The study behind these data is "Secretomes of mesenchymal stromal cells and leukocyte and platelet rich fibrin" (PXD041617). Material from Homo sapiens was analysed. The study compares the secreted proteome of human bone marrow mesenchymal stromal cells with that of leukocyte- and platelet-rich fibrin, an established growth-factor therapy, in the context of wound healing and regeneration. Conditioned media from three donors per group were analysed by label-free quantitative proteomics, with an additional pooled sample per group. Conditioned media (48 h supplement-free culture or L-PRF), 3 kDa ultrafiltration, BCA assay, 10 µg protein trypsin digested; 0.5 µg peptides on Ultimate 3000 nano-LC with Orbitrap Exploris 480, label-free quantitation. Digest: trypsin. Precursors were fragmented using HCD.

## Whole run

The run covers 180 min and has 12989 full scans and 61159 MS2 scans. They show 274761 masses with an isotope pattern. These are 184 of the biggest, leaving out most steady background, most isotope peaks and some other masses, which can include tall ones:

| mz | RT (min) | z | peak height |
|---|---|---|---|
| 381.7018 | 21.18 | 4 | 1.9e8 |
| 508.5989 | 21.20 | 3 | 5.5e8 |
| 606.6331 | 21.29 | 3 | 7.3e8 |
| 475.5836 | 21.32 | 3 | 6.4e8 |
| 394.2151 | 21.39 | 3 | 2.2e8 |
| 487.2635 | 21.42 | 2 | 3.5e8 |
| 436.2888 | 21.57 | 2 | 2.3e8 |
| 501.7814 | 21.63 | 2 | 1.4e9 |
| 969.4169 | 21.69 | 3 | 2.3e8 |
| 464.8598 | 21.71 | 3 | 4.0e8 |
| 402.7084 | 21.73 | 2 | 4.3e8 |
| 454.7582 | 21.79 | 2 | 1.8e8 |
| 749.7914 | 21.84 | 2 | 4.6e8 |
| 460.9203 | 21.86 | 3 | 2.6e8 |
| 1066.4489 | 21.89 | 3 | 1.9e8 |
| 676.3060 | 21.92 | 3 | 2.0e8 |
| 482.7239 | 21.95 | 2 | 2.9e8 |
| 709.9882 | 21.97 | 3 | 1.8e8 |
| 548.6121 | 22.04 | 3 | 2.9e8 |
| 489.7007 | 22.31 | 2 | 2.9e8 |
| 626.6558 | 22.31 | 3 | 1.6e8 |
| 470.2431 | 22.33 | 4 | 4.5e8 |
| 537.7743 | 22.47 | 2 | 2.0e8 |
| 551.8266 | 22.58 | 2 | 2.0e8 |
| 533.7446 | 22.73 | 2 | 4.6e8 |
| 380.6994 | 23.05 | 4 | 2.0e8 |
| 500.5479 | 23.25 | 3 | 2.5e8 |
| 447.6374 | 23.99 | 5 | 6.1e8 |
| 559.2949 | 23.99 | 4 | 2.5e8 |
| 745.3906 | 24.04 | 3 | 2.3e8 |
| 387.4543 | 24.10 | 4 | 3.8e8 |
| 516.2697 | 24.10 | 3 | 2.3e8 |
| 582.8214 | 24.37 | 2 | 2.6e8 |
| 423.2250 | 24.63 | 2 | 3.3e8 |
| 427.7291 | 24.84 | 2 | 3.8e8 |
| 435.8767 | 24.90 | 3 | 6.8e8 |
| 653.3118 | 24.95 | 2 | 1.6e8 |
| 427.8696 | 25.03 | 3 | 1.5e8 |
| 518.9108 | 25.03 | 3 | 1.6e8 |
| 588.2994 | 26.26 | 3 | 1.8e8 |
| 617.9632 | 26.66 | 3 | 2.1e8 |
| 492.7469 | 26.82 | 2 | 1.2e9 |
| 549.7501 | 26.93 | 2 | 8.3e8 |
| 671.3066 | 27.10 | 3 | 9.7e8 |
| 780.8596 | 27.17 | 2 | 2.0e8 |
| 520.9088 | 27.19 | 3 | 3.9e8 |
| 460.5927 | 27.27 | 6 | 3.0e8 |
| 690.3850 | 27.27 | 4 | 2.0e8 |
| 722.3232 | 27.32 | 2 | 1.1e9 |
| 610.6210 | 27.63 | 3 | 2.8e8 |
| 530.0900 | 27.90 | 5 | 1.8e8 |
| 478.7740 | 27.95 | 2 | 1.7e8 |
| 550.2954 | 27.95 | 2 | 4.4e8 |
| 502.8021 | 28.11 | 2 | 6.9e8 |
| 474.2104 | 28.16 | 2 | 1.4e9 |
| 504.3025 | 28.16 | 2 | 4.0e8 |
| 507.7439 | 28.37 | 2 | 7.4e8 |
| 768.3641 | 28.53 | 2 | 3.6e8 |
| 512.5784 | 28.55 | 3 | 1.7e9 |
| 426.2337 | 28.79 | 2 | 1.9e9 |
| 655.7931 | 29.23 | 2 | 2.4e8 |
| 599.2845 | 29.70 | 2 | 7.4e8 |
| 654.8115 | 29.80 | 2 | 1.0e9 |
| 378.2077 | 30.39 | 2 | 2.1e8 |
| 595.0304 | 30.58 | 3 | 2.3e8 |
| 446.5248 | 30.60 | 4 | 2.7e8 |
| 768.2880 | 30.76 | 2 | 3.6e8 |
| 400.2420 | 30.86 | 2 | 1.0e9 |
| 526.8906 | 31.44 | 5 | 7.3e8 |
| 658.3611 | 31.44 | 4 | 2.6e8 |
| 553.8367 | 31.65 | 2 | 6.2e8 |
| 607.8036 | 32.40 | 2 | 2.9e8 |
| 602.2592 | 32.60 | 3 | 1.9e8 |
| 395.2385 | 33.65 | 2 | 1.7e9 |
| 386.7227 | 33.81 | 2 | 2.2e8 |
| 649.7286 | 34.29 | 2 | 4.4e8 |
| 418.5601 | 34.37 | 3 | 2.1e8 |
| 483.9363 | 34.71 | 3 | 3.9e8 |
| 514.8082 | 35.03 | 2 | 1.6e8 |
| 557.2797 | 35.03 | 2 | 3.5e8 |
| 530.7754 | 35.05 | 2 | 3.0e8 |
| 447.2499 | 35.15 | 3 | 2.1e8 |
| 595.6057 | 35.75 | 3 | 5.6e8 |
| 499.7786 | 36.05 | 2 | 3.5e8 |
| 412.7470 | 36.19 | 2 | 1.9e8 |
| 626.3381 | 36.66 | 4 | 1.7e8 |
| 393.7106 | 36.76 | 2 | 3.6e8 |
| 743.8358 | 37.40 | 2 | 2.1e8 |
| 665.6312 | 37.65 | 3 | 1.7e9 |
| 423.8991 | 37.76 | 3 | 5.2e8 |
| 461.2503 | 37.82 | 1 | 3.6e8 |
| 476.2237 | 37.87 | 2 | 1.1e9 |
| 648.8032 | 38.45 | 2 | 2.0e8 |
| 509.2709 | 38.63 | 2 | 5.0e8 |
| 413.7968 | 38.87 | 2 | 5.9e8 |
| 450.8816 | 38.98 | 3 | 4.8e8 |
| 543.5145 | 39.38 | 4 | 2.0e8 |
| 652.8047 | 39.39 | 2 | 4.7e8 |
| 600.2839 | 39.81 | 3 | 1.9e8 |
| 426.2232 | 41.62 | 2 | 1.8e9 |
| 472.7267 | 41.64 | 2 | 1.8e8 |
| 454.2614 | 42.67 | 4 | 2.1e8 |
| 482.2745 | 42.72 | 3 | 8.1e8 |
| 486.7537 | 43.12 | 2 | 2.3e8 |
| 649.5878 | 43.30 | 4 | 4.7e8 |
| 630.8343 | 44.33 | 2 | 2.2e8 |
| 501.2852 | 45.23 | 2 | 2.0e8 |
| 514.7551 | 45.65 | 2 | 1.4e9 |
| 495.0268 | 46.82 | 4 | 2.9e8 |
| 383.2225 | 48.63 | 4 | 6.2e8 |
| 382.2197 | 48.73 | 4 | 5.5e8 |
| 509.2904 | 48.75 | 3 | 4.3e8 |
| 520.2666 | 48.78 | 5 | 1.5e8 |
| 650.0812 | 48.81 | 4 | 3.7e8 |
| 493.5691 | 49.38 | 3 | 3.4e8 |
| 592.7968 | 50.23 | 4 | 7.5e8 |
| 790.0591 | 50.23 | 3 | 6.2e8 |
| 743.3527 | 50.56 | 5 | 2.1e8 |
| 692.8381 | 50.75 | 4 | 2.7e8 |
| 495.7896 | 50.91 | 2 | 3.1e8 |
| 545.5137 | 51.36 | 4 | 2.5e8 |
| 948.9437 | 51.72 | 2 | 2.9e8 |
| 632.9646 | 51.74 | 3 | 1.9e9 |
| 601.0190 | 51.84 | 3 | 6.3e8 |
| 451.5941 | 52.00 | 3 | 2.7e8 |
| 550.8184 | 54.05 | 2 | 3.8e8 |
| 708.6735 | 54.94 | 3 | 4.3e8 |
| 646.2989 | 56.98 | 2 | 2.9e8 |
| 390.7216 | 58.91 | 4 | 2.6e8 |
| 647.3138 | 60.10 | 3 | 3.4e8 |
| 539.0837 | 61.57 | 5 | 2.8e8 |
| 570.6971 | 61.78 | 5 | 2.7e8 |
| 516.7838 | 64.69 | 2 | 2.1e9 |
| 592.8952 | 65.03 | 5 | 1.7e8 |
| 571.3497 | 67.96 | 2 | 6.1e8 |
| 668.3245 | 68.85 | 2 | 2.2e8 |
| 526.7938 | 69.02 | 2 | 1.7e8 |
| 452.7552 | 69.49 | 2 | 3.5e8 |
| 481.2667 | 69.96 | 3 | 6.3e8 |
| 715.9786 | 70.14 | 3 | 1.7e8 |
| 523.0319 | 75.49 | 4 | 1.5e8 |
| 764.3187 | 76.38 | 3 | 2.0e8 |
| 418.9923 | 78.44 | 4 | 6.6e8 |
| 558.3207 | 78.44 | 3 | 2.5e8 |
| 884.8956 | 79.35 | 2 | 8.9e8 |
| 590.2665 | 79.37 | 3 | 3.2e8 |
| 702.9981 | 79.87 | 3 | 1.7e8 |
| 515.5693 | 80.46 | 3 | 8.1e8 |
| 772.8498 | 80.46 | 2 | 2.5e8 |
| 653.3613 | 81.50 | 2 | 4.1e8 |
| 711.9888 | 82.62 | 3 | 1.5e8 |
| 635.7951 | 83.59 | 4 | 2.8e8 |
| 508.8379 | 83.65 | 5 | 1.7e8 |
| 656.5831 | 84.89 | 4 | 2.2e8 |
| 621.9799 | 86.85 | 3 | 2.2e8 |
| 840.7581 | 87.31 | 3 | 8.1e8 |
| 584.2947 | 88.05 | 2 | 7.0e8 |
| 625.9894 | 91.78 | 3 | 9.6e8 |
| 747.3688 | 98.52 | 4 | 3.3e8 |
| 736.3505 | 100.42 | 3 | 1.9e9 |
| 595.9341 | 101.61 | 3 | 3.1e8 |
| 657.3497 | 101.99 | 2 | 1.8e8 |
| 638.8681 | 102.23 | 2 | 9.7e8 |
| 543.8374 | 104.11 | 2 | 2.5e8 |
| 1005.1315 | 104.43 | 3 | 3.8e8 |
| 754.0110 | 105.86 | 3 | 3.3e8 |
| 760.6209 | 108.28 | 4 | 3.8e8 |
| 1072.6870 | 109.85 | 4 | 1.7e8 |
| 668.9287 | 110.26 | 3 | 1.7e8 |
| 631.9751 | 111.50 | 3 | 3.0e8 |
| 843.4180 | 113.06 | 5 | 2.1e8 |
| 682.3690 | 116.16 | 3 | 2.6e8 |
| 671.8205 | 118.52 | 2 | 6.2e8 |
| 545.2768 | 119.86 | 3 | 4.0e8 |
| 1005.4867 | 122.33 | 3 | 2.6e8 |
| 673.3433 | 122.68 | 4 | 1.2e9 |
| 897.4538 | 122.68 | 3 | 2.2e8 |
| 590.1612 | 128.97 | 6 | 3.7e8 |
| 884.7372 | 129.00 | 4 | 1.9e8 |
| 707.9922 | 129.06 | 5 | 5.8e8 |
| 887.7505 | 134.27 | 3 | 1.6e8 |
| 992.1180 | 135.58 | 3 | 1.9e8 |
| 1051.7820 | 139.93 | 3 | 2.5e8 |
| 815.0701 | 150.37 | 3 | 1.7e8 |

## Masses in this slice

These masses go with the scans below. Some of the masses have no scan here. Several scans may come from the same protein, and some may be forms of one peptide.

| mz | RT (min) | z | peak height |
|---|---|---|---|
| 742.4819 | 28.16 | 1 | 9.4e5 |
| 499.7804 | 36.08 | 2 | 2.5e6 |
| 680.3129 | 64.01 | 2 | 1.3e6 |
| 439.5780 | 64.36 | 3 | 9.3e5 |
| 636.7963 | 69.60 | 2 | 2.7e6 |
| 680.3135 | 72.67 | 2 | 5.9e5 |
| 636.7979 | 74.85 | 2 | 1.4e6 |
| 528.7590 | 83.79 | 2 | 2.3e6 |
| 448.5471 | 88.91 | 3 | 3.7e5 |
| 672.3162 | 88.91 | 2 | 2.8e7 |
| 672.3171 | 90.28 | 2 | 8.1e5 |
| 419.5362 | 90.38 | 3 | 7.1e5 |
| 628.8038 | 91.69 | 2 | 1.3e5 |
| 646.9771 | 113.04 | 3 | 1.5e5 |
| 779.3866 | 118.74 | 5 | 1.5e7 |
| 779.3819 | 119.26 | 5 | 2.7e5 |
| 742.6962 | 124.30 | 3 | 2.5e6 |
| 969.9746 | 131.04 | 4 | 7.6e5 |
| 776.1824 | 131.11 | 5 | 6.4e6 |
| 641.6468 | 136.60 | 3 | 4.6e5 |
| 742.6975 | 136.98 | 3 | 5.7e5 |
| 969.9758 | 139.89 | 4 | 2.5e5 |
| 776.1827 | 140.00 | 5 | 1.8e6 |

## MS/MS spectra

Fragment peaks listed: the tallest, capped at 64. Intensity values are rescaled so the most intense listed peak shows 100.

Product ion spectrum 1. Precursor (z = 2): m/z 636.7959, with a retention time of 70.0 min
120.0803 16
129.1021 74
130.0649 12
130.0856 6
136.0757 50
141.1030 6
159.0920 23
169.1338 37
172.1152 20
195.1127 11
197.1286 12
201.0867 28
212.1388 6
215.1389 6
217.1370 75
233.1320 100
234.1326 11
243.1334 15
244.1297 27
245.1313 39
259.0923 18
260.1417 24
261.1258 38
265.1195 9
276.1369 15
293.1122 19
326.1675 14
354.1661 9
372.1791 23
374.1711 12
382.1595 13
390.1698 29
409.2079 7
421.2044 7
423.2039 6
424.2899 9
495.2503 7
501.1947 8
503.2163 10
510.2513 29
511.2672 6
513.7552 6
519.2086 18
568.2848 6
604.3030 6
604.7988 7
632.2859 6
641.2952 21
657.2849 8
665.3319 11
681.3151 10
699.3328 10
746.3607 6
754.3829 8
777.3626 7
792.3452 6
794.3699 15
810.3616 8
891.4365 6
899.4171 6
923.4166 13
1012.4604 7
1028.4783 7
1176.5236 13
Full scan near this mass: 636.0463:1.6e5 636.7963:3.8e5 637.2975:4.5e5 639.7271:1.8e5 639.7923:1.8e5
Putative peptide: M(+15.99)LEEIMKYEA
Probability correct: 0.99
Also possible: none in contention
From: Fibrinogen gamma chain (FGG, P02679)
Marked peaks: [(136.0757, "imm(Y)"), (197.1286, "b2-CH4SO"), (201.0867, "y2-H2O"), (233.1320, "a2"), (234.1326, "a2 isotope"), (261.1258, "b2"), (326.1675, "b3-CH4SO"), (374.1711, "int. EIM"), (382.1595, "y3"), (390.1698, "b3"), (421.2044, "int. KYE"), (423.2039, "int. MKY"), (501.1947, "b4-H2O"), (503.2163, "int. EEIM"), (510.2513, "y4"), (519.2086, "b4"), (604.3030, "a5"), (604.7988, "prec-CH4SO++"), (632.2859, "b5"), (641.2952, "y5"), (699.3328, "b6-CH4SO"), (754.3829, "y6"), (891.4365, "b7"), (1012.4604, "y8")]

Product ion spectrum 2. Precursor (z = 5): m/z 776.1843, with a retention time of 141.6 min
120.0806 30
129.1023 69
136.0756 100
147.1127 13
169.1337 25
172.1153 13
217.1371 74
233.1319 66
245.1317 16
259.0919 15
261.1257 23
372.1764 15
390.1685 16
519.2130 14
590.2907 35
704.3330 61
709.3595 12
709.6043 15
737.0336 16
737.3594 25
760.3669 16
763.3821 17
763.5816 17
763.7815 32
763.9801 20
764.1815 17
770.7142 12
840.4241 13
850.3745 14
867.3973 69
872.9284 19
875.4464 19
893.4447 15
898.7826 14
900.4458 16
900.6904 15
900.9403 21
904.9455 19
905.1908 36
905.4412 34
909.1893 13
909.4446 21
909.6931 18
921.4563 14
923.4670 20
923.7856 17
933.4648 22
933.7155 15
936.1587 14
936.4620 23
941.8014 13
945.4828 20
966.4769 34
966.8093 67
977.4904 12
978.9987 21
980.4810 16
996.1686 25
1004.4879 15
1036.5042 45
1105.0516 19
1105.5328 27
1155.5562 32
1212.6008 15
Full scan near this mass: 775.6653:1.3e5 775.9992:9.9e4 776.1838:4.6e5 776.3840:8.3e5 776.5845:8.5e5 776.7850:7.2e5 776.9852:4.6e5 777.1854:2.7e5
Compared with scan 1, the neutral mass is about 2604.31 Da heavier. Shared peaks include that scan's b2, b3 and b4.
Putative peptide: M(+15.99)LEEIMKYEASILTHDSSIRYLQEIYNSNNQK
Probability correct: 0.98
Also possible: none in contention
From: Fibrinogen gamma chain (FGG, P02679)
Marked peaks: [(129.1023, "y1-H2O"), (136.0756, "imm(Y)"), (147.1127, "y1"), (217.1371, "int. IM-CO"), (233.1319, "a2"), (245.1317, "int. IM"), (259.0919, "int. EE"), (261.1257, "b2"), (372.1764, "int. LEE"), (390.1685, "b3"), (519.2130, "b4"), (590.2907, "y5"), (704.3330, "y6"), (737.0336, "y18+++"), (763.3821, "prec-CH4SO^5"), (763.5816, "prec-CH4SO^5 isotope"), (763.7815, "prec-CH4SO^5 2nd isotope"), (763.9801, "prec-CH4SO^5 3rd isotope"), (770.7142, "y19+++"), (850.3745, "y7-NH3"), (867.3973, "y7"), (898.7826, "y23+++"), (923.4670, "b23+++"), (941.8014, "y24+++"), (966.4769, "b24+++"), (966.8093, "b24+++ isotope"), (978.9987, "y16++"), (980.4810, "y8"), (996.1686, "y25+++"), (1004.4879, "b17++"), (1036.5042, "y17++"), (1105.0516, "y18++"), (1155.5562, "y19++")]

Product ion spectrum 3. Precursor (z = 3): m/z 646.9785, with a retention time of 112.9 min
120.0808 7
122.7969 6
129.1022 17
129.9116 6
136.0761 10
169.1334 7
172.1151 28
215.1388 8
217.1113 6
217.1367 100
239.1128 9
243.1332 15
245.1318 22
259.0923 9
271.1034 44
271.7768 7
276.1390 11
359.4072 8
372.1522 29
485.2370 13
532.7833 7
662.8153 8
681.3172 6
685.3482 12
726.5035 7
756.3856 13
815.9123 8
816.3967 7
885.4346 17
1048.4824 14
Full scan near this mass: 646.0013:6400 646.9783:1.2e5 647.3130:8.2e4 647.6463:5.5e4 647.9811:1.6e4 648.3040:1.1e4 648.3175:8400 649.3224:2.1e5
Putative peptide: MLEEIM(+15.99)KYEASILTHD
Probability correct: 0.95
Also possible: none in contention
From: Fibrinogen gamma chain (FGG, P02679)
Marked peaks: [(136.0761, "imm(Y)"), (215.1388, "int. LT"), (217.1367, "a2"), (239.1128, "int. TH"), (243.1332, "int. LE"), (245.1318, "b2"), (259.0923, "int. EE"), (271.1034, "y2"), (276.1390, "int. M(+15.99)K"), (372.1522, "y3"), (485.2370, "y4"), (685.3482, "y6"), (756.3856, "y7"), (885.4346, "y8"), (1048.4824, "y9")]

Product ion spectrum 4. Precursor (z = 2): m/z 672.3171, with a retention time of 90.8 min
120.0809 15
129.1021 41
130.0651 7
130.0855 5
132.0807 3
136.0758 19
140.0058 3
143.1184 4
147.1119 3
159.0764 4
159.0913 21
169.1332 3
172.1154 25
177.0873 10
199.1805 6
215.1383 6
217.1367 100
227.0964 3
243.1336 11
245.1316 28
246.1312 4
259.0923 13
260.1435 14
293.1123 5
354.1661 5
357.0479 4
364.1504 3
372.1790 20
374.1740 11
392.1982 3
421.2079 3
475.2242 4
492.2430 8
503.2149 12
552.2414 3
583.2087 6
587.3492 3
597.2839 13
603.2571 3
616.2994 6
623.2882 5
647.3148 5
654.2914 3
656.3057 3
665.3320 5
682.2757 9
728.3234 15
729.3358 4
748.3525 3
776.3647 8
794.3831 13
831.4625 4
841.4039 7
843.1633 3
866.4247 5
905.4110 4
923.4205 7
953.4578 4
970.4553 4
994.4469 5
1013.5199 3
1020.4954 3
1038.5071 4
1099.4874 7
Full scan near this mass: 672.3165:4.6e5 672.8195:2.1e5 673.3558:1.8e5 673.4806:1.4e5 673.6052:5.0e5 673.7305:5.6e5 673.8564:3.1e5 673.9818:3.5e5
Putative peptide: MLEEIMKYEAS
Probability correct: 0.99
Also possible: none in contention
From: Fibrinogen gamma chain (FGG, P02679)
Marked peaks: [(136.0758, "imm(Y)"), (159.0764, "y2-H2O"), (177.0873, "y2"), (215.1383, "int. LE-CO"), (217.1367, "a2"), (243.1336, "int. LE"), (245.1316, "b2"), (259.0923, "int. EE"), (260.1435, "int. MK"), (293.1123, "int. YE"), (364.1504, "int. YEA"), (374.1740, "b3"), (421.2079, "y7++"), (475.2242, "a4"), (492.2430, "int. KYEA"), (503.2149, "b4"), (597.2839, "y5"), (616.2994, "b5"), (728.3234, "y6"), (729.3358, "b6-H2O"), (841.4039, "y7"), (970.4553, "y8"), (1020.4954, "b8-H2O"), (1038.5071, "b8"), (1099.4874, "y9")]

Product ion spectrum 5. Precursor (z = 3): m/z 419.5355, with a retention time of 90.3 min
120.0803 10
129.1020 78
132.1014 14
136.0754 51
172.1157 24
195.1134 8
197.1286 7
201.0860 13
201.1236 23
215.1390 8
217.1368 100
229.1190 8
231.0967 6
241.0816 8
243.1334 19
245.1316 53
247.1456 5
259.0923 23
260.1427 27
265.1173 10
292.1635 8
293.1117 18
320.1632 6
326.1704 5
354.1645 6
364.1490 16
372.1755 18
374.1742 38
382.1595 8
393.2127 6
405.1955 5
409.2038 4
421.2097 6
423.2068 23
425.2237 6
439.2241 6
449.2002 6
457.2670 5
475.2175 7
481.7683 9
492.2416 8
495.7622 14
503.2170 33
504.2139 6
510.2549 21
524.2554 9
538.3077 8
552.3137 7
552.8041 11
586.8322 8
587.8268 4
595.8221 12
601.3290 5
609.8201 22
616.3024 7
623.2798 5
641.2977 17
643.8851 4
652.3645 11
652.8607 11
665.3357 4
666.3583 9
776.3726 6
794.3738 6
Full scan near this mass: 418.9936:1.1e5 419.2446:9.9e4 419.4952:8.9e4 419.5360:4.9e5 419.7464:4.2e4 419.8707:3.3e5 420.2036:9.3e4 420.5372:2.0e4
Against scan 1, the neutral mass is about 15.99 Da lighter. Recurring here: scan 1's y3, y4 and y5. Shifted by that mass: scan 1's b2 to 245.1316, b3 to 374.1742, b4 to 503.2170, b5 to 616.3024.
Putative peptide: MLEEIMKYEA
Probability correct: 0.99
Also possible: none in contention
From: Fibrinogen gamma chain (FGG, P02679)
Marked peaks: [(136.0754, "imm(Y)"), (201.0860, "y2-H2O"), (217.1368, "a2"), (245.1316, "b2"), (354.1645, "int. LEE-H2O"), (364.1490, "y3-H2O"), (372.1755, "int. LEE"), (374.1742, "b3"), (382.1595, "y3"), (421.2097, "int. KYE"), (423.2068, "int. MKY"), (492.2416, "y4-H2O"), (503.2170, "b4"), (510.2549, "y4"), (616.3024, "b5"), (623.2798, "y5-H2O"), (641.2977, "y5")]

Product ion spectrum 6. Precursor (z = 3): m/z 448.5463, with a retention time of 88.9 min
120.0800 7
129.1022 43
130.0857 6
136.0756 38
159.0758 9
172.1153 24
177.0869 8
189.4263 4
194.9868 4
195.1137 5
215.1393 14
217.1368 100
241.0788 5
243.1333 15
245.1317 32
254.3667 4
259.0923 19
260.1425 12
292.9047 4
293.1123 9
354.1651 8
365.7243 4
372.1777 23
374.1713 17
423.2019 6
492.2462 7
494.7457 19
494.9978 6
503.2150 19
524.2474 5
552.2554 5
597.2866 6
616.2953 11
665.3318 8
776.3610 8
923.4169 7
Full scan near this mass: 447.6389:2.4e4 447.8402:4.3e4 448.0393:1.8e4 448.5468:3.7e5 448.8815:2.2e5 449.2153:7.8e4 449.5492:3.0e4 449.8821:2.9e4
The same neutral mass as scan 4, at another charge, but 2 min earlier. The peaks in common include scan 4's b2, b3, b4, b5, y2 and y5.
Putative peptide: MLEEIMKYEAS
Probability correct: 0.99
Also possible: none in contention
From: Fibrinogen gamma chain (FGG, P02679)
Marked peaks: [(136.0756, "imm(Y)"), (159.0758, "y2-H2O"), (177.0869, "y2"), (215.1393, "int. LE-CO"), (217.1368, "a2"), (241.0788, "int. EE-H2O"), (243.1333, "int. LE"), (245.1317, "b2"), (259.0923, "int. EE"), (260.1425, "int. MK"), (293.1123, "int. YE"), (354.1651, "int. LEE-H2O"), (372.1777, "int. LEE"), (374.1713, "b3"), (423.2019, "int. MKY"), (492.2462, "int. KYEA"), (503.2150, "b4"), (597.2866, "y5"), (616.2953, "b5")]

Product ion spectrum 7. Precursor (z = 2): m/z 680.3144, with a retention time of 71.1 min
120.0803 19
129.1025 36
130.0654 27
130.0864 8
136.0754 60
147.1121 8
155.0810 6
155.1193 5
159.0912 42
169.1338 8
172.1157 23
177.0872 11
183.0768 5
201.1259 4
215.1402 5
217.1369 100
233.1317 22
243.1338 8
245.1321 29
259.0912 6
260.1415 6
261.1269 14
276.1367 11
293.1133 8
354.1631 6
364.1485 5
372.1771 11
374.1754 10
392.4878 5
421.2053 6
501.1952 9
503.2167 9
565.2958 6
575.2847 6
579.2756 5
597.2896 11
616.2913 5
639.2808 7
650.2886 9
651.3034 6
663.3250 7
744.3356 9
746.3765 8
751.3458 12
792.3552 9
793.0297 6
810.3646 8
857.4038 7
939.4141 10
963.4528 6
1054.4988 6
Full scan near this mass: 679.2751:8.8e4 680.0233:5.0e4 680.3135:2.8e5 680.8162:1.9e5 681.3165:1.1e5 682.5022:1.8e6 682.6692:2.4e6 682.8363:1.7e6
Against scan 4, the neutral mass is about 15.99 Da heavier. The peaks in common include that scan's b2, b3, b4, y2 and y5. Moved by the same mass: scan 4's b8 to 1054.4988, y7 to 857.4038.
Putative peptide: MLEEIM(+15.99)KYEAS
Probability correct: 0.99
Also possible: none in contention
From: Fibrinogen gamma chain (FGG, P02679)
Marked peaks: [(136.0754, "imm(Y)"), (177.0872, "y2"), (217.1369, "a2"), (245.1321, "b2"), (364.1485, "y6-NH3++"), (372.1771, "int. LEE"), (374.1754, "b3"), (421.2053, "int. KYE"), (503.2167, "b4"), (579.2756, "y5-H2O"), (597.2896, "y5"), (857.4038, "y7"), (1054.4988, "b8")]

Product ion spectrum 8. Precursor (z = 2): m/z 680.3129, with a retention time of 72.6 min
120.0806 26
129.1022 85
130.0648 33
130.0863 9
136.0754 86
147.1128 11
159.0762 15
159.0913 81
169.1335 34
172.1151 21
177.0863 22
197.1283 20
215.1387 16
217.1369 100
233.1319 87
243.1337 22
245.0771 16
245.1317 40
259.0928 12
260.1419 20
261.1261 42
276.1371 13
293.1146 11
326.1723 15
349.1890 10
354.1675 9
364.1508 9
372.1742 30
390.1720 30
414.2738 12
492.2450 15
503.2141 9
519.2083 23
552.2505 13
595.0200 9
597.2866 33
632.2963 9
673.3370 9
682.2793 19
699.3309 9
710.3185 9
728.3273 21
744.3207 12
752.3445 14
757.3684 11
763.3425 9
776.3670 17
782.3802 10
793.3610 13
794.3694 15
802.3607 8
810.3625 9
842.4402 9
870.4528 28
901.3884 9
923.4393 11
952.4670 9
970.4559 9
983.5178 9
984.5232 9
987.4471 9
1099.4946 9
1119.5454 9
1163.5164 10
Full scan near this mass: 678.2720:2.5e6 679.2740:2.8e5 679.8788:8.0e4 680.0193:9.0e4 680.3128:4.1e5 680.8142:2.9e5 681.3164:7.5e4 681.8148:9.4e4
Compared with scan 4, this peptide measures about 15.99 Da heavier. Recurring here: that scan's y2, y5, y6, y8 and y9. Moved by the same mass: scan 4's b2 to 261.1261, b3 to 390.1720, b4 to 519.2083, b5 to 632.2963.
Putative peptide: M(+15.99)LEEIMKYEAS
Probability correct: 0.99
Also possible: none in contention
From: Fibrinogen gamma chain (FGG, P02679)
Marked peaks: [(136.0754, "imm(Y)"), (159.0762, "y2-H2O"), (177.0863, "y2"), (197.1283, "b2-CH4SO"), (233.1319, "a2"), (261.1261, "b2"), (326.1723, "b3-CH4SO"), (354.1675, "int. LEE-H2O"), (364.1508, "int. YEA"), (372.1742, "int. LEE"), (390.1720, "b3"), (492.2450, "int. KYEA"), (503.2141, "int. EEIM"), (519.2083, "b4"), (552.2505, "int. MKYE"), (597.2866, "y5"), (632.2963, "b5"), (710.3185, "y6-H2O"), (728.3273, "y6"), (763.3425, "b6"), (970.4559, "y8"), (1099.4946, "y9")]

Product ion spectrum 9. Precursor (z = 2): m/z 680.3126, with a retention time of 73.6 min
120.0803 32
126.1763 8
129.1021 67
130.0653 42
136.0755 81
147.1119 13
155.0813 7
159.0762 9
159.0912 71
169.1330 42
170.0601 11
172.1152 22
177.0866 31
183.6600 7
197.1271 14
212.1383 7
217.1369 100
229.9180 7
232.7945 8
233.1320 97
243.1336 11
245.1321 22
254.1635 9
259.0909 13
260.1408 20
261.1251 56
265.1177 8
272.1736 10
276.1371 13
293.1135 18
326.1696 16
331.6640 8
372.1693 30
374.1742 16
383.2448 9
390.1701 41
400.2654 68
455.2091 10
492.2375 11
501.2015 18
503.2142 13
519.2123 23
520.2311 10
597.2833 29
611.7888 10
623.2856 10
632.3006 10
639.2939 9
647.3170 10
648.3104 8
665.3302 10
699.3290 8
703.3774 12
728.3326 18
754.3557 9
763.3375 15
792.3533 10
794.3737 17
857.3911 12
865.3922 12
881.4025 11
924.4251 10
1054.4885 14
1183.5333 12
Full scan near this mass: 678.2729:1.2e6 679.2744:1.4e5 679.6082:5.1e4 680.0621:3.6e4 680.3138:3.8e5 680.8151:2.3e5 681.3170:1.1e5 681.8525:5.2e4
Same precursor as scan 8. Recurring here: scan 8's b2, b3, b4, b5, b6, y2, y5 and y6.
Putative peptide: M(+15.99)LEEIMKYEAS
Probability correct: 0.99
Also possible: none in contention
From: Fibrinogen gamma chain (FGG, P02679)
Marked peaks: [(136.0755, "imm(Y)"), (159.0762, "y2-H2O"), (177.0866, "y2"), (197.1271, "b2-CH4SO"), (233.1320, "a2"), (261.1251, "b2"), (326.1696, "b3-CH4SO"), (374.1742, "int. EIM"), (390.1701, "b3"), (501.2015, "b4-H2O"), (503.2142, "int. EEIM"), (519.2123, "b4"), (597.2833, "y5"), (632.3006, "b5"), (648.3104, "prec-CH4SO++"), (728.3326, "y6"), (763.3375, "b6"), (1054.4885, "b8"), (1183.5333, "b9")]

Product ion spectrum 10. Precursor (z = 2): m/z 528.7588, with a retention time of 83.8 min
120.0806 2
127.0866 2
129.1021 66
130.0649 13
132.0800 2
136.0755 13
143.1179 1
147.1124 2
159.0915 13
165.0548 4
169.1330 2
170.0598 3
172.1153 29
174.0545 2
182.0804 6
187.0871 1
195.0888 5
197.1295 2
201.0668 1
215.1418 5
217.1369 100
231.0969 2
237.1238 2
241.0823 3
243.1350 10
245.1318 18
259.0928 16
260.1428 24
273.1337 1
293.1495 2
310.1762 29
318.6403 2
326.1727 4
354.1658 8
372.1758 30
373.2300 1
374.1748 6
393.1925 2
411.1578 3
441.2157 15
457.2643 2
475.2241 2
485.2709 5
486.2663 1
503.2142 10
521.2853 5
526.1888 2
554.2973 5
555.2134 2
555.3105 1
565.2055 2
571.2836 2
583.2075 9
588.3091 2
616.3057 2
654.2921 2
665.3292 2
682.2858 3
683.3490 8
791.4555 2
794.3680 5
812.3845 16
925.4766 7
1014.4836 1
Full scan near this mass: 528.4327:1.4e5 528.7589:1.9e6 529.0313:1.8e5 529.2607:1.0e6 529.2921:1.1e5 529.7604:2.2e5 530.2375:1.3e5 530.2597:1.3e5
Against scan 5, the neutral mass is about 200.08 Da lighter. Shared peaks include scan 5's b2, b3, b4 and b5. Moved by the same mass: scan 5's y3 to 182.0804 (y1 here), y4 to 310.1762 (y2 here), y5 to 441.2157 (y3 here).
Putative peptide: MLEEIMKY
Probability correct: 0.99
Also possible: none in contention
From: Fibrinogen gamma chain (FGG, P02679)
Marked peaks: [(136.0755, "imm(Y)"), (182.0804, "y1"), (217.1369, "a2"), (231.0969, "int. EE-CO"), (241.0823, "int. EE-H2O"), (243.1350, "int. LE"), (245.1318, "b2"), (259.0928, "int. EE"), (260.1428, "int. MK"), (293.1495, "y2-NH3"), (310.1762, "y2"), (354.1658, "int. LEE-H2O"), (372.1758, "int. LEE"), (373.2300, "int. IMK"), (374.1748, "b3"), (441.2157, "y3"), (475.2241, "a4"), (503.2142, "b4"), (554.2973, "y4"), (588.3091, "a5"), (616.3057, "b5"), (665.3292, "y5-H2O"), (683.3490, "y5"), (794.3680, "y6-H2O"), (812.3845, "y6"), (925.4766, "y7")]

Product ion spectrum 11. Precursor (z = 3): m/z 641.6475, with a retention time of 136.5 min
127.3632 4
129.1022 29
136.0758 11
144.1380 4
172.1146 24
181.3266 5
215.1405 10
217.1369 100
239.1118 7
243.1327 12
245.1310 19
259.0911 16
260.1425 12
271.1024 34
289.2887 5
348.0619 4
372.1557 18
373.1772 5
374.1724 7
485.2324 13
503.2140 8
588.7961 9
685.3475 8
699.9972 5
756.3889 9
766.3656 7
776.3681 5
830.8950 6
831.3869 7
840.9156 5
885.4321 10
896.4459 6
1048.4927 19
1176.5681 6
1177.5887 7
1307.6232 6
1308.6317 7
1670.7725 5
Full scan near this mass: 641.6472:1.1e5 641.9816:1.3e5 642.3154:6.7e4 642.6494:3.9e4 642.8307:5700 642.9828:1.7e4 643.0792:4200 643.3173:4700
Compared with scan 3, this peptide measures about 15.99 Da lighter. Recurring here: that scan's b2, y2, y4, y6, y7, y8 and y9.
Putative peptide: MLEEIMKYEASILTHD
Probability correct: 0.99
Also possible: none in contention
From: Fibrinogen gamma chain (FGG, P02679)
Marked peaks: [(136.0758, "imm(Y)"), (217.1369, "a2"), (239.1118, "int. TH"), (243.1327, "int. LE"), (245.1310, "b2"), (259.0911, "int. EE"), (260.1425, "int. MK"), (271.1024, "y2"), (374.1724, "b3"), (485.2324, "y4"), (503.2140, "b4"), (588.7961, "y10++"), (685.3475, "y6"), (756.3889, "y7"), (766.3656, "y13-H2O++"), (830.8950, "y14-H2O++"), (831.3869, "y14-NH3++"), (885.4321, "y8"), (896.4459, "y15++"), (1048.4927, "y9"), (1307.6232, "y11"), (1308.6317, "y11 isotope")]

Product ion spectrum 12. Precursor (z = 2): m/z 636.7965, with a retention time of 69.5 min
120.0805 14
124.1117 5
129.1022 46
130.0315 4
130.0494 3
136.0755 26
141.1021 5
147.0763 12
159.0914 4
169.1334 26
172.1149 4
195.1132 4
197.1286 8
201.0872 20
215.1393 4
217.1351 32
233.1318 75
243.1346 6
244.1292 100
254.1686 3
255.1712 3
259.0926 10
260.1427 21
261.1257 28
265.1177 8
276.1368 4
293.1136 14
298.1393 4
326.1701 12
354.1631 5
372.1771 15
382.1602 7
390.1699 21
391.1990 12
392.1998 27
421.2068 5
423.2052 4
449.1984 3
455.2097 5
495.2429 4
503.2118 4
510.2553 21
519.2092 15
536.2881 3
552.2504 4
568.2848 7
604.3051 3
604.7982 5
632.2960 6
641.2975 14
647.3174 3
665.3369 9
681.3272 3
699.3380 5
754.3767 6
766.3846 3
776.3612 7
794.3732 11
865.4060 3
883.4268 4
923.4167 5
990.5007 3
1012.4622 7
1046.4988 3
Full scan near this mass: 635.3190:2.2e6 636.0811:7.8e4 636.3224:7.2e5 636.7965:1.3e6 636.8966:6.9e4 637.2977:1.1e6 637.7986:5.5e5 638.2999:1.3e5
Same precursor as scan 1. Shared peaks include that scan's b3, b4, b5, y3, y4, y5, y6 and y8.
Putative peptide: M(+15.99)LEEIMKYEA
Probability correct: 0.99
Also possible: none in contention
From: Fibrinogen gamma chain (FGG, P02679)
Marked peaks: [(136.0755, "imm(Y)"), (197.1286, "b2-CH4SO"), (201.0872, "y2-H2O"), (233.1318, "a2"), (261.1257, "b2"), (326.1701, "b3-CH4SO"), (354.1631, "int. LEE-H2O"), (372.1771, "int. LEE"), (382.1602, "y3"), (390.1699, "b3"), (421.2068, "int. KYE"), (423.2052, "int. MKY"), (455.2097, "b4-CH4SO"), (510.2553, "y4"), (519.2092, "b4"), (536.2881, "int. IMKY"), (552.2504, "int. MKYE"), (604.7982, "prec-CH4SO++"), (632.2960, "b5"), (641.2975, "y5"), (699.3380, "b6-CH4SO"), (754.3767, "y6"), (865.4060, "y7-H2O"), (883.4268, "y7"), (990.5007, "b8-CH4SO"), (1012.4622, "y8")]

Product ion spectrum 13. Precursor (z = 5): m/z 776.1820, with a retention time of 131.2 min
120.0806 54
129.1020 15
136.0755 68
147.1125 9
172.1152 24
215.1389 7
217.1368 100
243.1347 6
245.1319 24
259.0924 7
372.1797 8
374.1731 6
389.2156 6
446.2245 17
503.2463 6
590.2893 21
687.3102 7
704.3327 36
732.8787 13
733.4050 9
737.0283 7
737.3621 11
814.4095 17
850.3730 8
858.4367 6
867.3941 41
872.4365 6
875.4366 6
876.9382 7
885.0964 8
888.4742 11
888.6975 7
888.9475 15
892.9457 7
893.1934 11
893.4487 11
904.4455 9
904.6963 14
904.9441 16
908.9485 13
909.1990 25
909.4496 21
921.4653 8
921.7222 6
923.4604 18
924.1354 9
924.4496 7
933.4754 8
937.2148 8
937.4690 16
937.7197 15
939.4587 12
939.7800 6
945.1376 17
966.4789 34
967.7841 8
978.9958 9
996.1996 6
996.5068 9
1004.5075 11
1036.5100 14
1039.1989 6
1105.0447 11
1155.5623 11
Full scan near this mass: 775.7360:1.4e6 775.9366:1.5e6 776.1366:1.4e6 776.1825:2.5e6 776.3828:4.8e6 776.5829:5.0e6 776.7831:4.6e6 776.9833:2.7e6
The same precursor as scan 2, but 10 min earlier. A modification may sit on another residue here, which would move the fragments between the two sites. Shared peaks include that scan's y5, y6, y7, y16++, y17++, y18++, y18+++ and y19++.
Putative peptide: MLEEIM(+15.99)KYEASILTHDSSIRYLQEIYNSNNQK
Probability correct: 0.90
Also possible: none in contention
From: Fibrinogen gamma chain (FGG, P02679)
Marked peaks: [(129.1020, "y1-H2O"), (136.0755, "imm(Y)"), (147.1125, "y1"), (215.1389, "int. LT"), (217.1368, "a2"), (243.1347, "int. LE"), (245.1319, "b2"), (259.0924, "int. EE"), (372.1797, "int. LEE"), (374.1731, "b3"), (389.2156, "y3"), (446.2245, "b7++"), (590.2893, "y5"), (687.3102, "y6-NH3"), (704.3327, "y6"), (737.0283, "y18+++"), (737.3621, "y18+++ isotope"), (850.3730, "y7-NH3"), (867.3941, "y7"), (923.4604, "b23+++"), (966.4789, "b24+++"), (978.9958, "y16++"), (1036.5100, "y17++"), (1105.0447, "y18++"), (1155.5623, "y19++")]

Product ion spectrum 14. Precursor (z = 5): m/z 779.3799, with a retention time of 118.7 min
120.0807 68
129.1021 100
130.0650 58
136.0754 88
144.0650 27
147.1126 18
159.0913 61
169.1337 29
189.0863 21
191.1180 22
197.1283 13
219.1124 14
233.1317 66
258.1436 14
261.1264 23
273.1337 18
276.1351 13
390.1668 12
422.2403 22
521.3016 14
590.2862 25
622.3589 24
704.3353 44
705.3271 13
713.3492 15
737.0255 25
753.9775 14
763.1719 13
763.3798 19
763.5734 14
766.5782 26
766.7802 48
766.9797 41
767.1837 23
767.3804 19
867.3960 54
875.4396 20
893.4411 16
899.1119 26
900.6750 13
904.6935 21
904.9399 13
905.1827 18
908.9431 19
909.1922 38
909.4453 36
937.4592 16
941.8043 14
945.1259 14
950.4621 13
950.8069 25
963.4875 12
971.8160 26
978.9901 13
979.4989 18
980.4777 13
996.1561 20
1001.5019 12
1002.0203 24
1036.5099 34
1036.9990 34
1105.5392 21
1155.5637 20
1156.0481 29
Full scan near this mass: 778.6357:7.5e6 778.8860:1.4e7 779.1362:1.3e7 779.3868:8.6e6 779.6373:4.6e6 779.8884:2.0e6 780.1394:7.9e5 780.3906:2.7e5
Relative to scan 2, the neutral mass is about 15.98 Da heavier. Shared peaks include that scan's y7, y8, y16++, y17++, y18+++, y19++, y24+++ and y25+++. Shifted by that mass, divided by the ion's charge: scan 2's b24+++ to 971.8160.
Putative peptide: M(+15.99)LEEIM(+15.99)KYEASILTHDSSIRYLQEIYNSNNQK
Probability correct: 0.90
Also possible: none in contention
From: Fibrinogen gamma chain (FGG, P02679)
Marked peaks: [(129.1021, "y1-H2O"), (136.0754, "imm(Y)"), (147.1126, "y1"), (197.1283, "b2-CH4SO"), (233.1317, "a2"), (258.1436, "y2-NH3"), (261.1264, "b2"), (390.1668, "b3"), (590.2862, "y5"), (704.3353, "y6"), (737.0255, "y18+++"), (766.5782, "prec-CH4SO^5"), (766.7802, "prec-CH4SO^5 isotope"), (766.9797, "prec-CH4SO^5 2nd isotope"), (767.1837, "prec-CH4SO^5 3rd isotope"), (867.3960, "y7"), (941.8043, "y24+++"), (971.8160, "b24+++"), (978.9901, "y16++"), (979.4989, "y16++ isotope"), (980.4777, "y8"), (996.1561, "y25+++"), (1036.5099, "y17++"), (1155.5637, "y19++")]

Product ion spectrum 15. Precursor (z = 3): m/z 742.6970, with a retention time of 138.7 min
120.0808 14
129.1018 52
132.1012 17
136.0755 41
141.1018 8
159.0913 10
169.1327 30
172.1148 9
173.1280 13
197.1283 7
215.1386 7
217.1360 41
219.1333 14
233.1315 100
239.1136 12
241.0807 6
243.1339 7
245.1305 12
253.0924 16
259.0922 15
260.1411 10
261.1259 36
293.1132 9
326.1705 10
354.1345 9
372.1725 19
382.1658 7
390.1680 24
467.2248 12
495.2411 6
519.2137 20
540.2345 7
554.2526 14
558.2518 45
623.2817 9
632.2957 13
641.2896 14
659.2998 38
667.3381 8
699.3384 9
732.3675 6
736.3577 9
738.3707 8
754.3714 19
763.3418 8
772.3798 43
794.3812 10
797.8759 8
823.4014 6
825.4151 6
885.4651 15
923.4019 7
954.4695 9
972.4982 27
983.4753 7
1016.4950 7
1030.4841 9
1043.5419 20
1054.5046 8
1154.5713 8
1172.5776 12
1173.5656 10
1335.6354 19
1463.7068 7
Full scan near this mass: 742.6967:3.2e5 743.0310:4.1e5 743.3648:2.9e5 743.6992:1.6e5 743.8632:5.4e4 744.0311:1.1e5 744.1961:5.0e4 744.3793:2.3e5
Relative to scan 3, the neutral mass is about 287.16 Da heavier. Shifted by that mass: scan 3's y2 to 558.2518 (y5 here), y3 to 659.2998 (y6 here), y4 to 772.3798 (y7 here), y6 to 972.4982 (y9 here), y7 to 1043.5419 (y10 here).
Putative peptide: M(+15.99)LEEIMKYEASILTHDSSI
Probability correct: 0.99
Also possible: none in contention
From: Fibrinogen gamma chain (FGG, P02679)
Marked peaks: [(132.1012, "y1"), (136.0755, "imm(Y)"), (197.1283, "b2-CH4SO"), (215.1386, "int. LT"), (217.1360, "int. IM-CO"), (219.1333, "y2"), (233.1315, "a2"), (239.1136, "int. TH"), (241.0807, "int. EE-H2O"), (243.1339, "int. LE"), (245.1305, "int. IM"), (253.0924, "int. HD"), (259.0922, "int. EE"), (260.1411, "int. MK"), (261.1259, "b2"), (293.1132, "int. YE"), (326.1705, "b3-CH4SO"), (390.1680, "b3"), (467.2248, "int. LTHD"), (519.2137, "b4"), (540.2345, "y5-H2O"), (558.2518, "y5"), (632.2957, "b5"), (641.2896, "y6-H2O"), (659.2998, "y6"), (699.3384, "b6-CH4SO"), (732.3675, "y13++"), (754.3714, "y7-H2O"), (763.3418, "b6"), (772.3798, "y7"), (885.4651, "y8"), (972.4982, "y9"), (983.4753, "y17++"), (1043.5419, "y10"), (1054.5046, "b8"), (1154.5713, "y11-H2O"), (1172.5776, "y11"), (1335.6354, "y12")]

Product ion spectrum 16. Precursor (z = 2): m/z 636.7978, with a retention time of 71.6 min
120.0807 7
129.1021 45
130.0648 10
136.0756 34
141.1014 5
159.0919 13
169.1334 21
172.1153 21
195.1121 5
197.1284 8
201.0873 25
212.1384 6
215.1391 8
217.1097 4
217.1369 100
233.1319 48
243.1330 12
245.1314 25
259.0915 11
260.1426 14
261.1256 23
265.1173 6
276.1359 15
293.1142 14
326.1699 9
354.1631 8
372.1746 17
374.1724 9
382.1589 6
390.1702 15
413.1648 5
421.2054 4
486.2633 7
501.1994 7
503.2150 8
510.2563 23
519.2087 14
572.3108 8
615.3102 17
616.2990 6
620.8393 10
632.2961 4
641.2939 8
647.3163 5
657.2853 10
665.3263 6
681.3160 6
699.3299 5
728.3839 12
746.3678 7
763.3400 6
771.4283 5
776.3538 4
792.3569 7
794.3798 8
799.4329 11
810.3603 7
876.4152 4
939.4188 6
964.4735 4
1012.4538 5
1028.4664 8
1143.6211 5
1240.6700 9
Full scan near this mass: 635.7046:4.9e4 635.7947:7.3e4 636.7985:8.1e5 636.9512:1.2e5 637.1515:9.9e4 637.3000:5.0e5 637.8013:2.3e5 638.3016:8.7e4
The same precursor as scan 12, but 2 min later. Shared peaks include scan 12's b2, b3, b4, b5, y3, y4, y5 and y8.
Putative peptide: M(+15.99)LEEIMKYEA
Probability correct: 0.90
Also possible: MLEEIM(+15.99)KYEA, 0.05
From: Fibrinogen gamma chain (FGG, P02679)
Marked peaks (best match): [(136.0756, "imm(Y)"), (197.1284, "b2-CH4SO"), (201.0873, "y2-H2O"), (233.1319, "a2"), (261.1256, "b2"), (326.1699, "b3-CH4SO"), (354.1631, "int. LEE-H2O"), (372.1746, "int. LEE"), (374.1724, "int. EIM"), (382.1589, "y3"), (390.1702, "b3"), (421.2054, "int. KYE"), (501.1994, "b4-H2O"), (503.2150, "int. EEIM"), (510.2563, "y4"), (519.2087, "b4"), (632.2961, "b5"), (641.2939, "y5"), (763.3400, "b6"), (1012.4538, "y8")]

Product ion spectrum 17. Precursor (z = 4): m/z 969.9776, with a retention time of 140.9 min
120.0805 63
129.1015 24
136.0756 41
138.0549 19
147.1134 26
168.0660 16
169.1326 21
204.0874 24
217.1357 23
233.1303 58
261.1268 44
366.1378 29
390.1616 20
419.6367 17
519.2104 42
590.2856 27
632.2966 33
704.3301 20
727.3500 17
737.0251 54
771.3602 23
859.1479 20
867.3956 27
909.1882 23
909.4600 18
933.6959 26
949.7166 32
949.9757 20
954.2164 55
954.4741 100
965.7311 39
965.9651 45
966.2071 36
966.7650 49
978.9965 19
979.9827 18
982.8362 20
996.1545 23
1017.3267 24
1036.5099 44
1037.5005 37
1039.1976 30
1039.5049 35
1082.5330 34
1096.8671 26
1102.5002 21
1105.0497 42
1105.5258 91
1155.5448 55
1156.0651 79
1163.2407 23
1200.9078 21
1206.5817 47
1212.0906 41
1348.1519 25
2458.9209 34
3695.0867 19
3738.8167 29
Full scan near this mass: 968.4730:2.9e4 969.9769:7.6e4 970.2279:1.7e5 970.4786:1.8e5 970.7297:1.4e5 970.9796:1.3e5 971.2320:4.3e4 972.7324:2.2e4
Same neutral mass as scan 2, at another charge. The peaks in common include scan 2's y6, y7, y16++, y17++, y18++, y18+++, y19++ and y25+++.
Putative peptide: M(+15.99)LEEIMKYEASILTHDSSIRYLQEIYNSNNQK
Probability correct: 0.90
Also possible: none in contention
From: Fibrinogen gamma chain (FGG, P02679)
Marked peaks: [(129.1015, "y1-H2O"), (136.0756, "imm(Y)"), (147.1134, "y1"), (233.1303, "a2"), (261.1268, "b2"), (390.1616, "b3"), (519.2104, "b4"), (590.2856, "y5"), (632.2966, "b5"), (704.3301, "y6"), (737.0251, "y18+++"), (867.3956, "y7"), (965.7311, "prec-NH3++++"), (978.9965, "y16++"), (996.1545, "y25+++"), (1036.5099, "y17++"), (1082.5330, "y27+++"), (1105.0497, "y18++"), (1155.5448, "y19++"), (1163.2407, "y29+++"), (1212.0906, "y20++")]

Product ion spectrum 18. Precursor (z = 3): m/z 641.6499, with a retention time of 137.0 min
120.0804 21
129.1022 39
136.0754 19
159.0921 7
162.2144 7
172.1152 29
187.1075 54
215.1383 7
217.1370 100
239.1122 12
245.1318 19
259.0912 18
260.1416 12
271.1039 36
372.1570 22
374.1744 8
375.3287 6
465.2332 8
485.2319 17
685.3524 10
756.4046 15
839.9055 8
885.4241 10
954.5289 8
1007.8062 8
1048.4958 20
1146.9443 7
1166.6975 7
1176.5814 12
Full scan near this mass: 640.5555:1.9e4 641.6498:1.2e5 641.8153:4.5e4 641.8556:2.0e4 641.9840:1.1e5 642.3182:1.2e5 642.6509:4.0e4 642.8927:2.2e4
The same precursor as scan 11. Recurring here: scan 11's b2, b3, y2, y4, y6, y8 and y9.
Putative peptide: MLEEIMKYEASILTHD
Probability correct: 0.99
Also possible: none in contention
From: Fibrinogen gamma chain (FGG, P02679)
Marked peaks: [(136.0754, "imm(Y)"), (215.1383, "int. LT"), (217.1370, "a2"), (239.1122, "int. TH"), (245.1318, "b2"), (259.0912, "int. EE"), (260.1416, "int. MK"), (271.1039, "y2"), (374.1744, "b3"), (485.2319, "y4"), (685.3524, "y6"), (839.9055, "y14++"), (885.4241, "y8"), (1048.4958, "y9"), (1176.5814, "y10")]

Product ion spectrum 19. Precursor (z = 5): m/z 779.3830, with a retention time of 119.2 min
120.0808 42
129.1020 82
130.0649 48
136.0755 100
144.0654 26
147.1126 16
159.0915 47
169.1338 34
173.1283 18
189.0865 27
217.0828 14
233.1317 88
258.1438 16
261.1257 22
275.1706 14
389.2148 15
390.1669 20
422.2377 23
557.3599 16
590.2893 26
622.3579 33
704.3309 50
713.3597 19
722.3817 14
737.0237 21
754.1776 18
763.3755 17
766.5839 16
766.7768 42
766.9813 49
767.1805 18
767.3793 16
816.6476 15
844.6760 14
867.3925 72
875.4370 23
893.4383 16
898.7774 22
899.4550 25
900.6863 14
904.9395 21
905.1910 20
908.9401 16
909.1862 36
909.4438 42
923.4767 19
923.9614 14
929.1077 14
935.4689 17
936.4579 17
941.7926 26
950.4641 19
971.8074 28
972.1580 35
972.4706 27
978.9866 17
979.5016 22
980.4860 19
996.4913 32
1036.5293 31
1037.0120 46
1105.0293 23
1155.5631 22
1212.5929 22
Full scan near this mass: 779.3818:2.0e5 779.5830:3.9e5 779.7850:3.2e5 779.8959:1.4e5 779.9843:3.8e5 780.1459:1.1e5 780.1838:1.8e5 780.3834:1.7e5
Same precursor as scan 14. Shared peaks include that scan's y5, y6, y7, y8, y16++, y18+++, y19++ and y24+++.
Putative peptide: M(+15.99)LEEIM(+15.99)KYEASILTHDSSIRYLQEIYNSNNQK
Probability correct: 0.90
Also possible: none in contention
From: Fibrinogen gamma chain (FGG, P02679)
Marked peaks: [(129.1020, "y1-H2O"), (136.0755, "imm(Y)"), (147.1126, "y1"), (233.1317, "a2"), (258.1438, "y2-NH3"), (261.1257, "b2"), (275.1706, "y2"), (389.2148, "y3"), (390.1669, "b3"), (590.2893, "y5"), (704.3309, "y6"), (737.0237, "y18+++"), (766.5839, "prec-CH4SO^5"), (867.3925, "y7"), (898.7774, "y23+++"), (935.4689, "y15++"), (941.7926, "y24+++"), (971.8074, "b24+++"), (978.9866, "y16++"), (980.4860, "y8"), (1105.0293, "y18++"), (1155.5631, "y19++")]

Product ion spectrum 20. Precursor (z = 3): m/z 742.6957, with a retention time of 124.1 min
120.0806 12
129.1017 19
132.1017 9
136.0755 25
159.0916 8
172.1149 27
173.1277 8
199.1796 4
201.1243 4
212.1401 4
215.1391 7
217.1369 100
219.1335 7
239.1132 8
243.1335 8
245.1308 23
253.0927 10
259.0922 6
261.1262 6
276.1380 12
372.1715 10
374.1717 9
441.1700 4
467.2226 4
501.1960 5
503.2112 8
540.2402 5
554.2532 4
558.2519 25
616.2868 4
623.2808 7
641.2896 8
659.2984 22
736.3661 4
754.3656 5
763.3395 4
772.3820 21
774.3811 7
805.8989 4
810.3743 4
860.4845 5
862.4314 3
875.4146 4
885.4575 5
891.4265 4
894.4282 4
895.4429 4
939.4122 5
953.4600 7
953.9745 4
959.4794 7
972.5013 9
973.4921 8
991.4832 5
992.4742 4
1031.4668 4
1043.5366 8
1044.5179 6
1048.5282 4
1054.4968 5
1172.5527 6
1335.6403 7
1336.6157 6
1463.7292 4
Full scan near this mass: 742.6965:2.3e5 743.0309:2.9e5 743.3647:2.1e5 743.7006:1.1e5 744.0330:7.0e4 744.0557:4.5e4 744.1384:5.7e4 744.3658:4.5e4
The same precursor as scan 15, but 15 min earlier. A modification may sit on another residue here, which would move the fragments between the two sites. The peaks in common include scan 15's y2, y5, y6, y7, y8, y9, y10 and y12.
Putative peptide: MLEEIM(+15.99)KYEASILTHDSSI
Probability correct: 0.99
Also possible: none in contention
From: Fibrinogen gamma chain (FGG, P02679)
Marked peaks: [(132.1017, "y1"), (136.0755, "imm(Y)"), (201.1243, "y2-H2O"), (215.1391, "int. LT"), (217.1369, "a2"), (219.1335, "y2"), (239.1132, "int. TH"), (243.1335, "int. LE"), (245.1308, "b2"), (253.0927, "int. HD"), (259.0922, "int. EE"), (261.1262, "int. IM(+15.99)"), (276.1380, "int. M(+15.99)K"), (374.1717, "b3"), (441.1700, "int. THDS"), (467.2226, "int. LTHD"), (503.2112, "b4"), (540.2402, "y5-H2O"), (558.2519, "y5"), (641.2896, "y6-H2O"), (659.2984, "y6"), (754.3656, "y7-H2O"), (763.3395, "b6"), (772.3820, "y7"), (805.8989, "y14++"), (862.4314, "y15++"), (885.4575, "y8"), (891.4265, "b7"), (894.4282, "b15-H2O++"), (959.4794, "y17-CH4SO++"), (972.5013, "y9"), (991.4832, "y17++"), (1043.5366, "y10"), (1054.4968, "b8"), (1335.6403, "y12"), (1463.7292, "y13")]

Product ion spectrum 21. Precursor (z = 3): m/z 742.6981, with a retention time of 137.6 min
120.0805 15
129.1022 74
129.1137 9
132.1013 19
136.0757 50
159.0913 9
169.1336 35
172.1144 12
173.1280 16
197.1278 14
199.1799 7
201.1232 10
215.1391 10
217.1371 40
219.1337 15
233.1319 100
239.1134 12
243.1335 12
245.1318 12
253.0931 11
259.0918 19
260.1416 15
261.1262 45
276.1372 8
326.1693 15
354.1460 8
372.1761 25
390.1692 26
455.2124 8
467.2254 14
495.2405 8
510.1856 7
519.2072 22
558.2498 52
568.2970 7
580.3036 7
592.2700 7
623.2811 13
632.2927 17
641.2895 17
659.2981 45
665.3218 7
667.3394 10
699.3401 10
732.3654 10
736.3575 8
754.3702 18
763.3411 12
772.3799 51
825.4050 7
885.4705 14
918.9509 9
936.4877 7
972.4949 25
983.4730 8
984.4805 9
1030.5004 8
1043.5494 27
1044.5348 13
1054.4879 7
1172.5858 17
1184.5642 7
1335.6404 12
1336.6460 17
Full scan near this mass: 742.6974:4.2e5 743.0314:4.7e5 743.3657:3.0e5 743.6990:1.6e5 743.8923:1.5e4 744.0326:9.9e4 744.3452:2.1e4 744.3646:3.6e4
The same precursor as scan 15. Recurring here: scan 15's y6, y7, y8, y9, y11, y12, y13++ and y17++.
Putative peptide: M(+15.99)LEEIMKYEASILTHDSSI
Probability correct: 0.99
Also possible: none in contention
From: Fibrinogen gamma chain (FGG, P02679)
Marked peaks: [(132.1013, "y1"), (136.0757, "imm(Y)"), (197.1278, "b2-CH4SO"), (201.1232, "y2-H2O"), (215.1391, "int. LT"), (217.1371, "int. IM-CO"), (219.1337, "y2"), (233.1319, "a2"), (239.1134, "int. TH"), (243.1335, "int. LE"), (245.1318, "int. IM"), (253.0931, "int. HD"), (259.0918, "int. EE"), (260.1416, "int. MK"), (261.1262, "b2"), (326.1693, "b3-CH4SO"), (372.1761, "int. LEE"), (390.1692, "b3"), (455.2124, "b4-CH4SO"), (467.2254, "int. LTHD"), (519.2072, "b4"), (558.2498, "y5"), (568.2970, "b5-CH4SO"), (592.2700, "b9++"), (632.2927, "b5"), (641.2895, "y6-H2O"), (659.2981, "y6"), (699.3401, "b6-CH4SO"), (732.3654, "y13++"), (754.3702, "y7-H2O"), (763.3411, "b6"), (772.3799, "y7"), (885.4705, "y8"), (918.9509, "y16++"), (972.4949, "y9"), (983.4730, "y17++"), (1054.4879, "b8"), (1172.5858, "y11"), (1335.6404, "y12"), (1336.6460, "y12 isotope")]

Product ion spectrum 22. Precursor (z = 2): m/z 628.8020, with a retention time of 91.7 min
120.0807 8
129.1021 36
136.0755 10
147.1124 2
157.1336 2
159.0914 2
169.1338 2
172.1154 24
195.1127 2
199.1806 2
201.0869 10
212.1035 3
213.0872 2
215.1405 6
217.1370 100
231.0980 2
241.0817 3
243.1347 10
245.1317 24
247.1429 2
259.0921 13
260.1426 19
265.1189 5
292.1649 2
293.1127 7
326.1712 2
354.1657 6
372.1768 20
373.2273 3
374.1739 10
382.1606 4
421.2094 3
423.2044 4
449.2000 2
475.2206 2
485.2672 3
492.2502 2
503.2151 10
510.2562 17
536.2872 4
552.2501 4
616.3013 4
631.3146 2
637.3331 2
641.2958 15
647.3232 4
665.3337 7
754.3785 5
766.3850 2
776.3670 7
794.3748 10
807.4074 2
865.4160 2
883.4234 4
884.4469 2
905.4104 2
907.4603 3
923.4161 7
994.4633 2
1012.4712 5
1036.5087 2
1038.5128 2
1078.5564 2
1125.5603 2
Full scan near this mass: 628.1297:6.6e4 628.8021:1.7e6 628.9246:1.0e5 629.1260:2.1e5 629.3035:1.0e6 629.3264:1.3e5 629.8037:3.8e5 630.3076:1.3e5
The same neutral mass as scan 5, at another charge. Shared peaks include that scan's b2, b3, b4, b5, y3, y4 and y5.
Putative peptide: MLEEIMKYEA
Probability correct: 0.99
Also possible: none in contention
From: Fibrinogen gamma chain (FGG, P02679)
Marked peaks: [(136.0755, "imm(Y)"), (201.0869, "y2-H2O"), (215.1405, "int. LE-CO"), (217.1370, "a2"), (231.0980, "int. EE-CO"), (241.0817, "int. EE-H2O"), (243.1347, "int. LE"), (245.1317, "b2"), (259.0921, "int. EE"), (260.1426, "int. MK"), (265.1189, "int. YE-CO"), (292.1649, "int. KY"), (293.1127, "int. YE"), (354.1657, "int. LEE-H2O"), (372.1768, "int. LEE"), (373.2273, "int. IMK"), (374.1739, "b3"), (382.1606, "y3"), (421.2094, "int. KYE"), (423.2044, "int. MKY"), (475.2206, "a4"), (492.2502, "y4-H2O"), (503.2151, "b4"), (510.2562, "y4"), (536.2872, "int. IMKY"), (552.2501, "int. MKYE"), (616.3013, "b5"), (641.2958, "y5"), (754.3785, "y6"), (865.4160, "y7-H2O"), (883.4234, "y7"), (994.4633, "y8-H2O"), (1012.4712, "y8")]

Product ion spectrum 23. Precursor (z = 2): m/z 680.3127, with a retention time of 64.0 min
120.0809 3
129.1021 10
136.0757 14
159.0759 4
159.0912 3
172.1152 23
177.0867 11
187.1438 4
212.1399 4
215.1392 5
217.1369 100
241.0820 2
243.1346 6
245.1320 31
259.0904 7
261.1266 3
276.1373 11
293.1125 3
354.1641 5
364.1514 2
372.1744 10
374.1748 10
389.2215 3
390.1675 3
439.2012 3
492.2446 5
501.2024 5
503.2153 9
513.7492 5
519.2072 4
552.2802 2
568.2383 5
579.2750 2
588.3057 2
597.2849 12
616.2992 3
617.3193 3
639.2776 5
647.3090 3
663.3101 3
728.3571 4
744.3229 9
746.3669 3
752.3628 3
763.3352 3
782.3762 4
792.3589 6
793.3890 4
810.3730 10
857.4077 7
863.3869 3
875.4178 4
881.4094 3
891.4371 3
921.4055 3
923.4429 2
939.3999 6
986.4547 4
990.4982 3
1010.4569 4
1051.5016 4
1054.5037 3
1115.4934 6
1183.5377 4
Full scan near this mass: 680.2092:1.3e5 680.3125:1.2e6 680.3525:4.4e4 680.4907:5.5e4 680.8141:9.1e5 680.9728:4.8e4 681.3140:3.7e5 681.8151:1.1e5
Same precursor as scan 9, but 10 min earlier. A modification may sit on another residue here, which would move the fragments between the two sites. The peaks in common include that scan's b6, b8, b9, y2 and y5.
Putative peptide: MLEEIM(+15.99)KYEAS
Probability correct: 0.99
Also possible: none in contention
From: Fibrinogen gamma chain (FGG, P02679)
Marked peaks: [(136.0757, "imm(Y)"), (159.0759, "y2-H2O"), (177.0867, "y2"), (215.1392, "int. LE-CO"), (217.1369, "a2"), (241.0820, "int. EE-H2O"), (243.1346, "int. LE"), (245.1320, "b2"), (259.0904, "int. EE"), (261.1266, "int. IM(+15.99)"), (276.1373, "int. M(+15.99)K"), (293.1125, "int. YE"), (354.1641, "int. LEE-H2O"), (364.1514, "y6-NH3++"), (372.1744, "int. LEE"), (374.1748, "b3"), (389.2215, "int. IM(+15.99)K"), (390.1675, "int. EIM(+15.99)"), (439.2012, "int. M(+15.99)KY"), (492.2446, "int. KYEA"), (503.2153, "b4"), (579.2750, "y5-H2O"), (588.3057, "a5"), (597.2849, "y5"), (616.2992, "b5"), (744.3229, "y6"), (763.3352, "b6"), (857.4077, "y7"), (891.4371, "b7"), (986.4547, "y8"), (990.4982, "b8-CH4SO"), (1051.5016, "y9-CH4SO"), (1054.5037, "b8"), (1115.4934, "y9"), (1183.5377, "b9")]

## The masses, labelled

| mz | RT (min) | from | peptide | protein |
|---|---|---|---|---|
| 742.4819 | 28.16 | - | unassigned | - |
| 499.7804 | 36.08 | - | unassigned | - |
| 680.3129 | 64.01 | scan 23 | MLEEIM(+15.99)KYEAS | FGG |
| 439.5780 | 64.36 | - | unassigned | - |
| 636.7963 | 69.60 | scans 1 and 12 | M(+15.99)LEEIMKYEA | FGG |
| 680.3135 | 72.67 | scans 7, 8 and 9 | M(+15.99)LEEIMKYEAS | FGG |
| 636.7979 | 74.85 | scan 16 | M(+15.99)LEEIMKYEA (site uncertain) | FGG |
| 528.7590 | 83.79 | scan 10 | MLEEIMKY | FGG |
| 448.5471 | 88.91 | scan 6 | MLEEIMKYEAS | FGG |
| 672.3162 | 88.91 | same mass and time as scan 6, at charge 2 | MLEEIMKYEAS | FGG |
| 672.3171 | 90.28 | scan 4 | MLEEIMKYEAS | FGG |
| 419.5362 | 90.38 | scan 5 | MLEEIMKYEA | FGG |
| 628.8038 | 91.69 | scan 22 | MLEEIMKYEA | FGG |
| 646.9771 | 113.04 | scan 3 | MLEEIM(+15.99)KYEASILTHD | FGG |
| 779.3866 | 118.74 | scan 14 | M(+15.99)LEEIM(+15.99)KYEASILTHDSSIRYLQEIYNSNNQK | FGG |
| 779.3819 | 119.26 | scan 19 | M(+15.99)LEEIM(+15.99)KYEASILTHDSSIRYLQEIYNSNNQK | FGG |
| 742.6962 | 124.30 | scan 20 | MLEEIM(+15.99)KYEASILTHDSSI | FGG |
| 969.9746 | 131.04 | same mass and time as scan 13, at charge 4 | MLEEIM(+15.99)KYEASILTHDSSIRYLQEIYNSNNQK | FGG |
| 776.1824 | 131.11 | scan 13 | MLEEIM(+15.99)KYEASILTHDSSIRYLQEIYNSNNQK | FGG |
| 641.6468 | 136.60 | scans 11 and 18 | MLEEIMKYEASILTHD | FGG |
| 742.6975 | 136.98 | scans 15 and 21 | M(+15.99)LEEIMKYEASILTHDSSI | FGG |
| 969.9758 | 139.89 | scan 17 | M(+15.99)LEEIMKYEASILTHDSSIRYLQEIYNSNNQK | FGG |
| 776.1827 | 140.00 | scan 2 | M(+15.99)LEEIMKYEASILTHDSSIRYLQEIYNSNNQK | FGG |

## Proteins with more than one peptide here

- Scans 1, 2, 3, 4, 5, 6, 7, 8, 9, 10, 11, 12, 13, 14, 15, 16, 17, 18, 19, 20, 21, 22 and 23: 6 peptides of Fibrinogen gamma chain (FGG, P02679). These scans cover residues 115-146 of its 453 residues.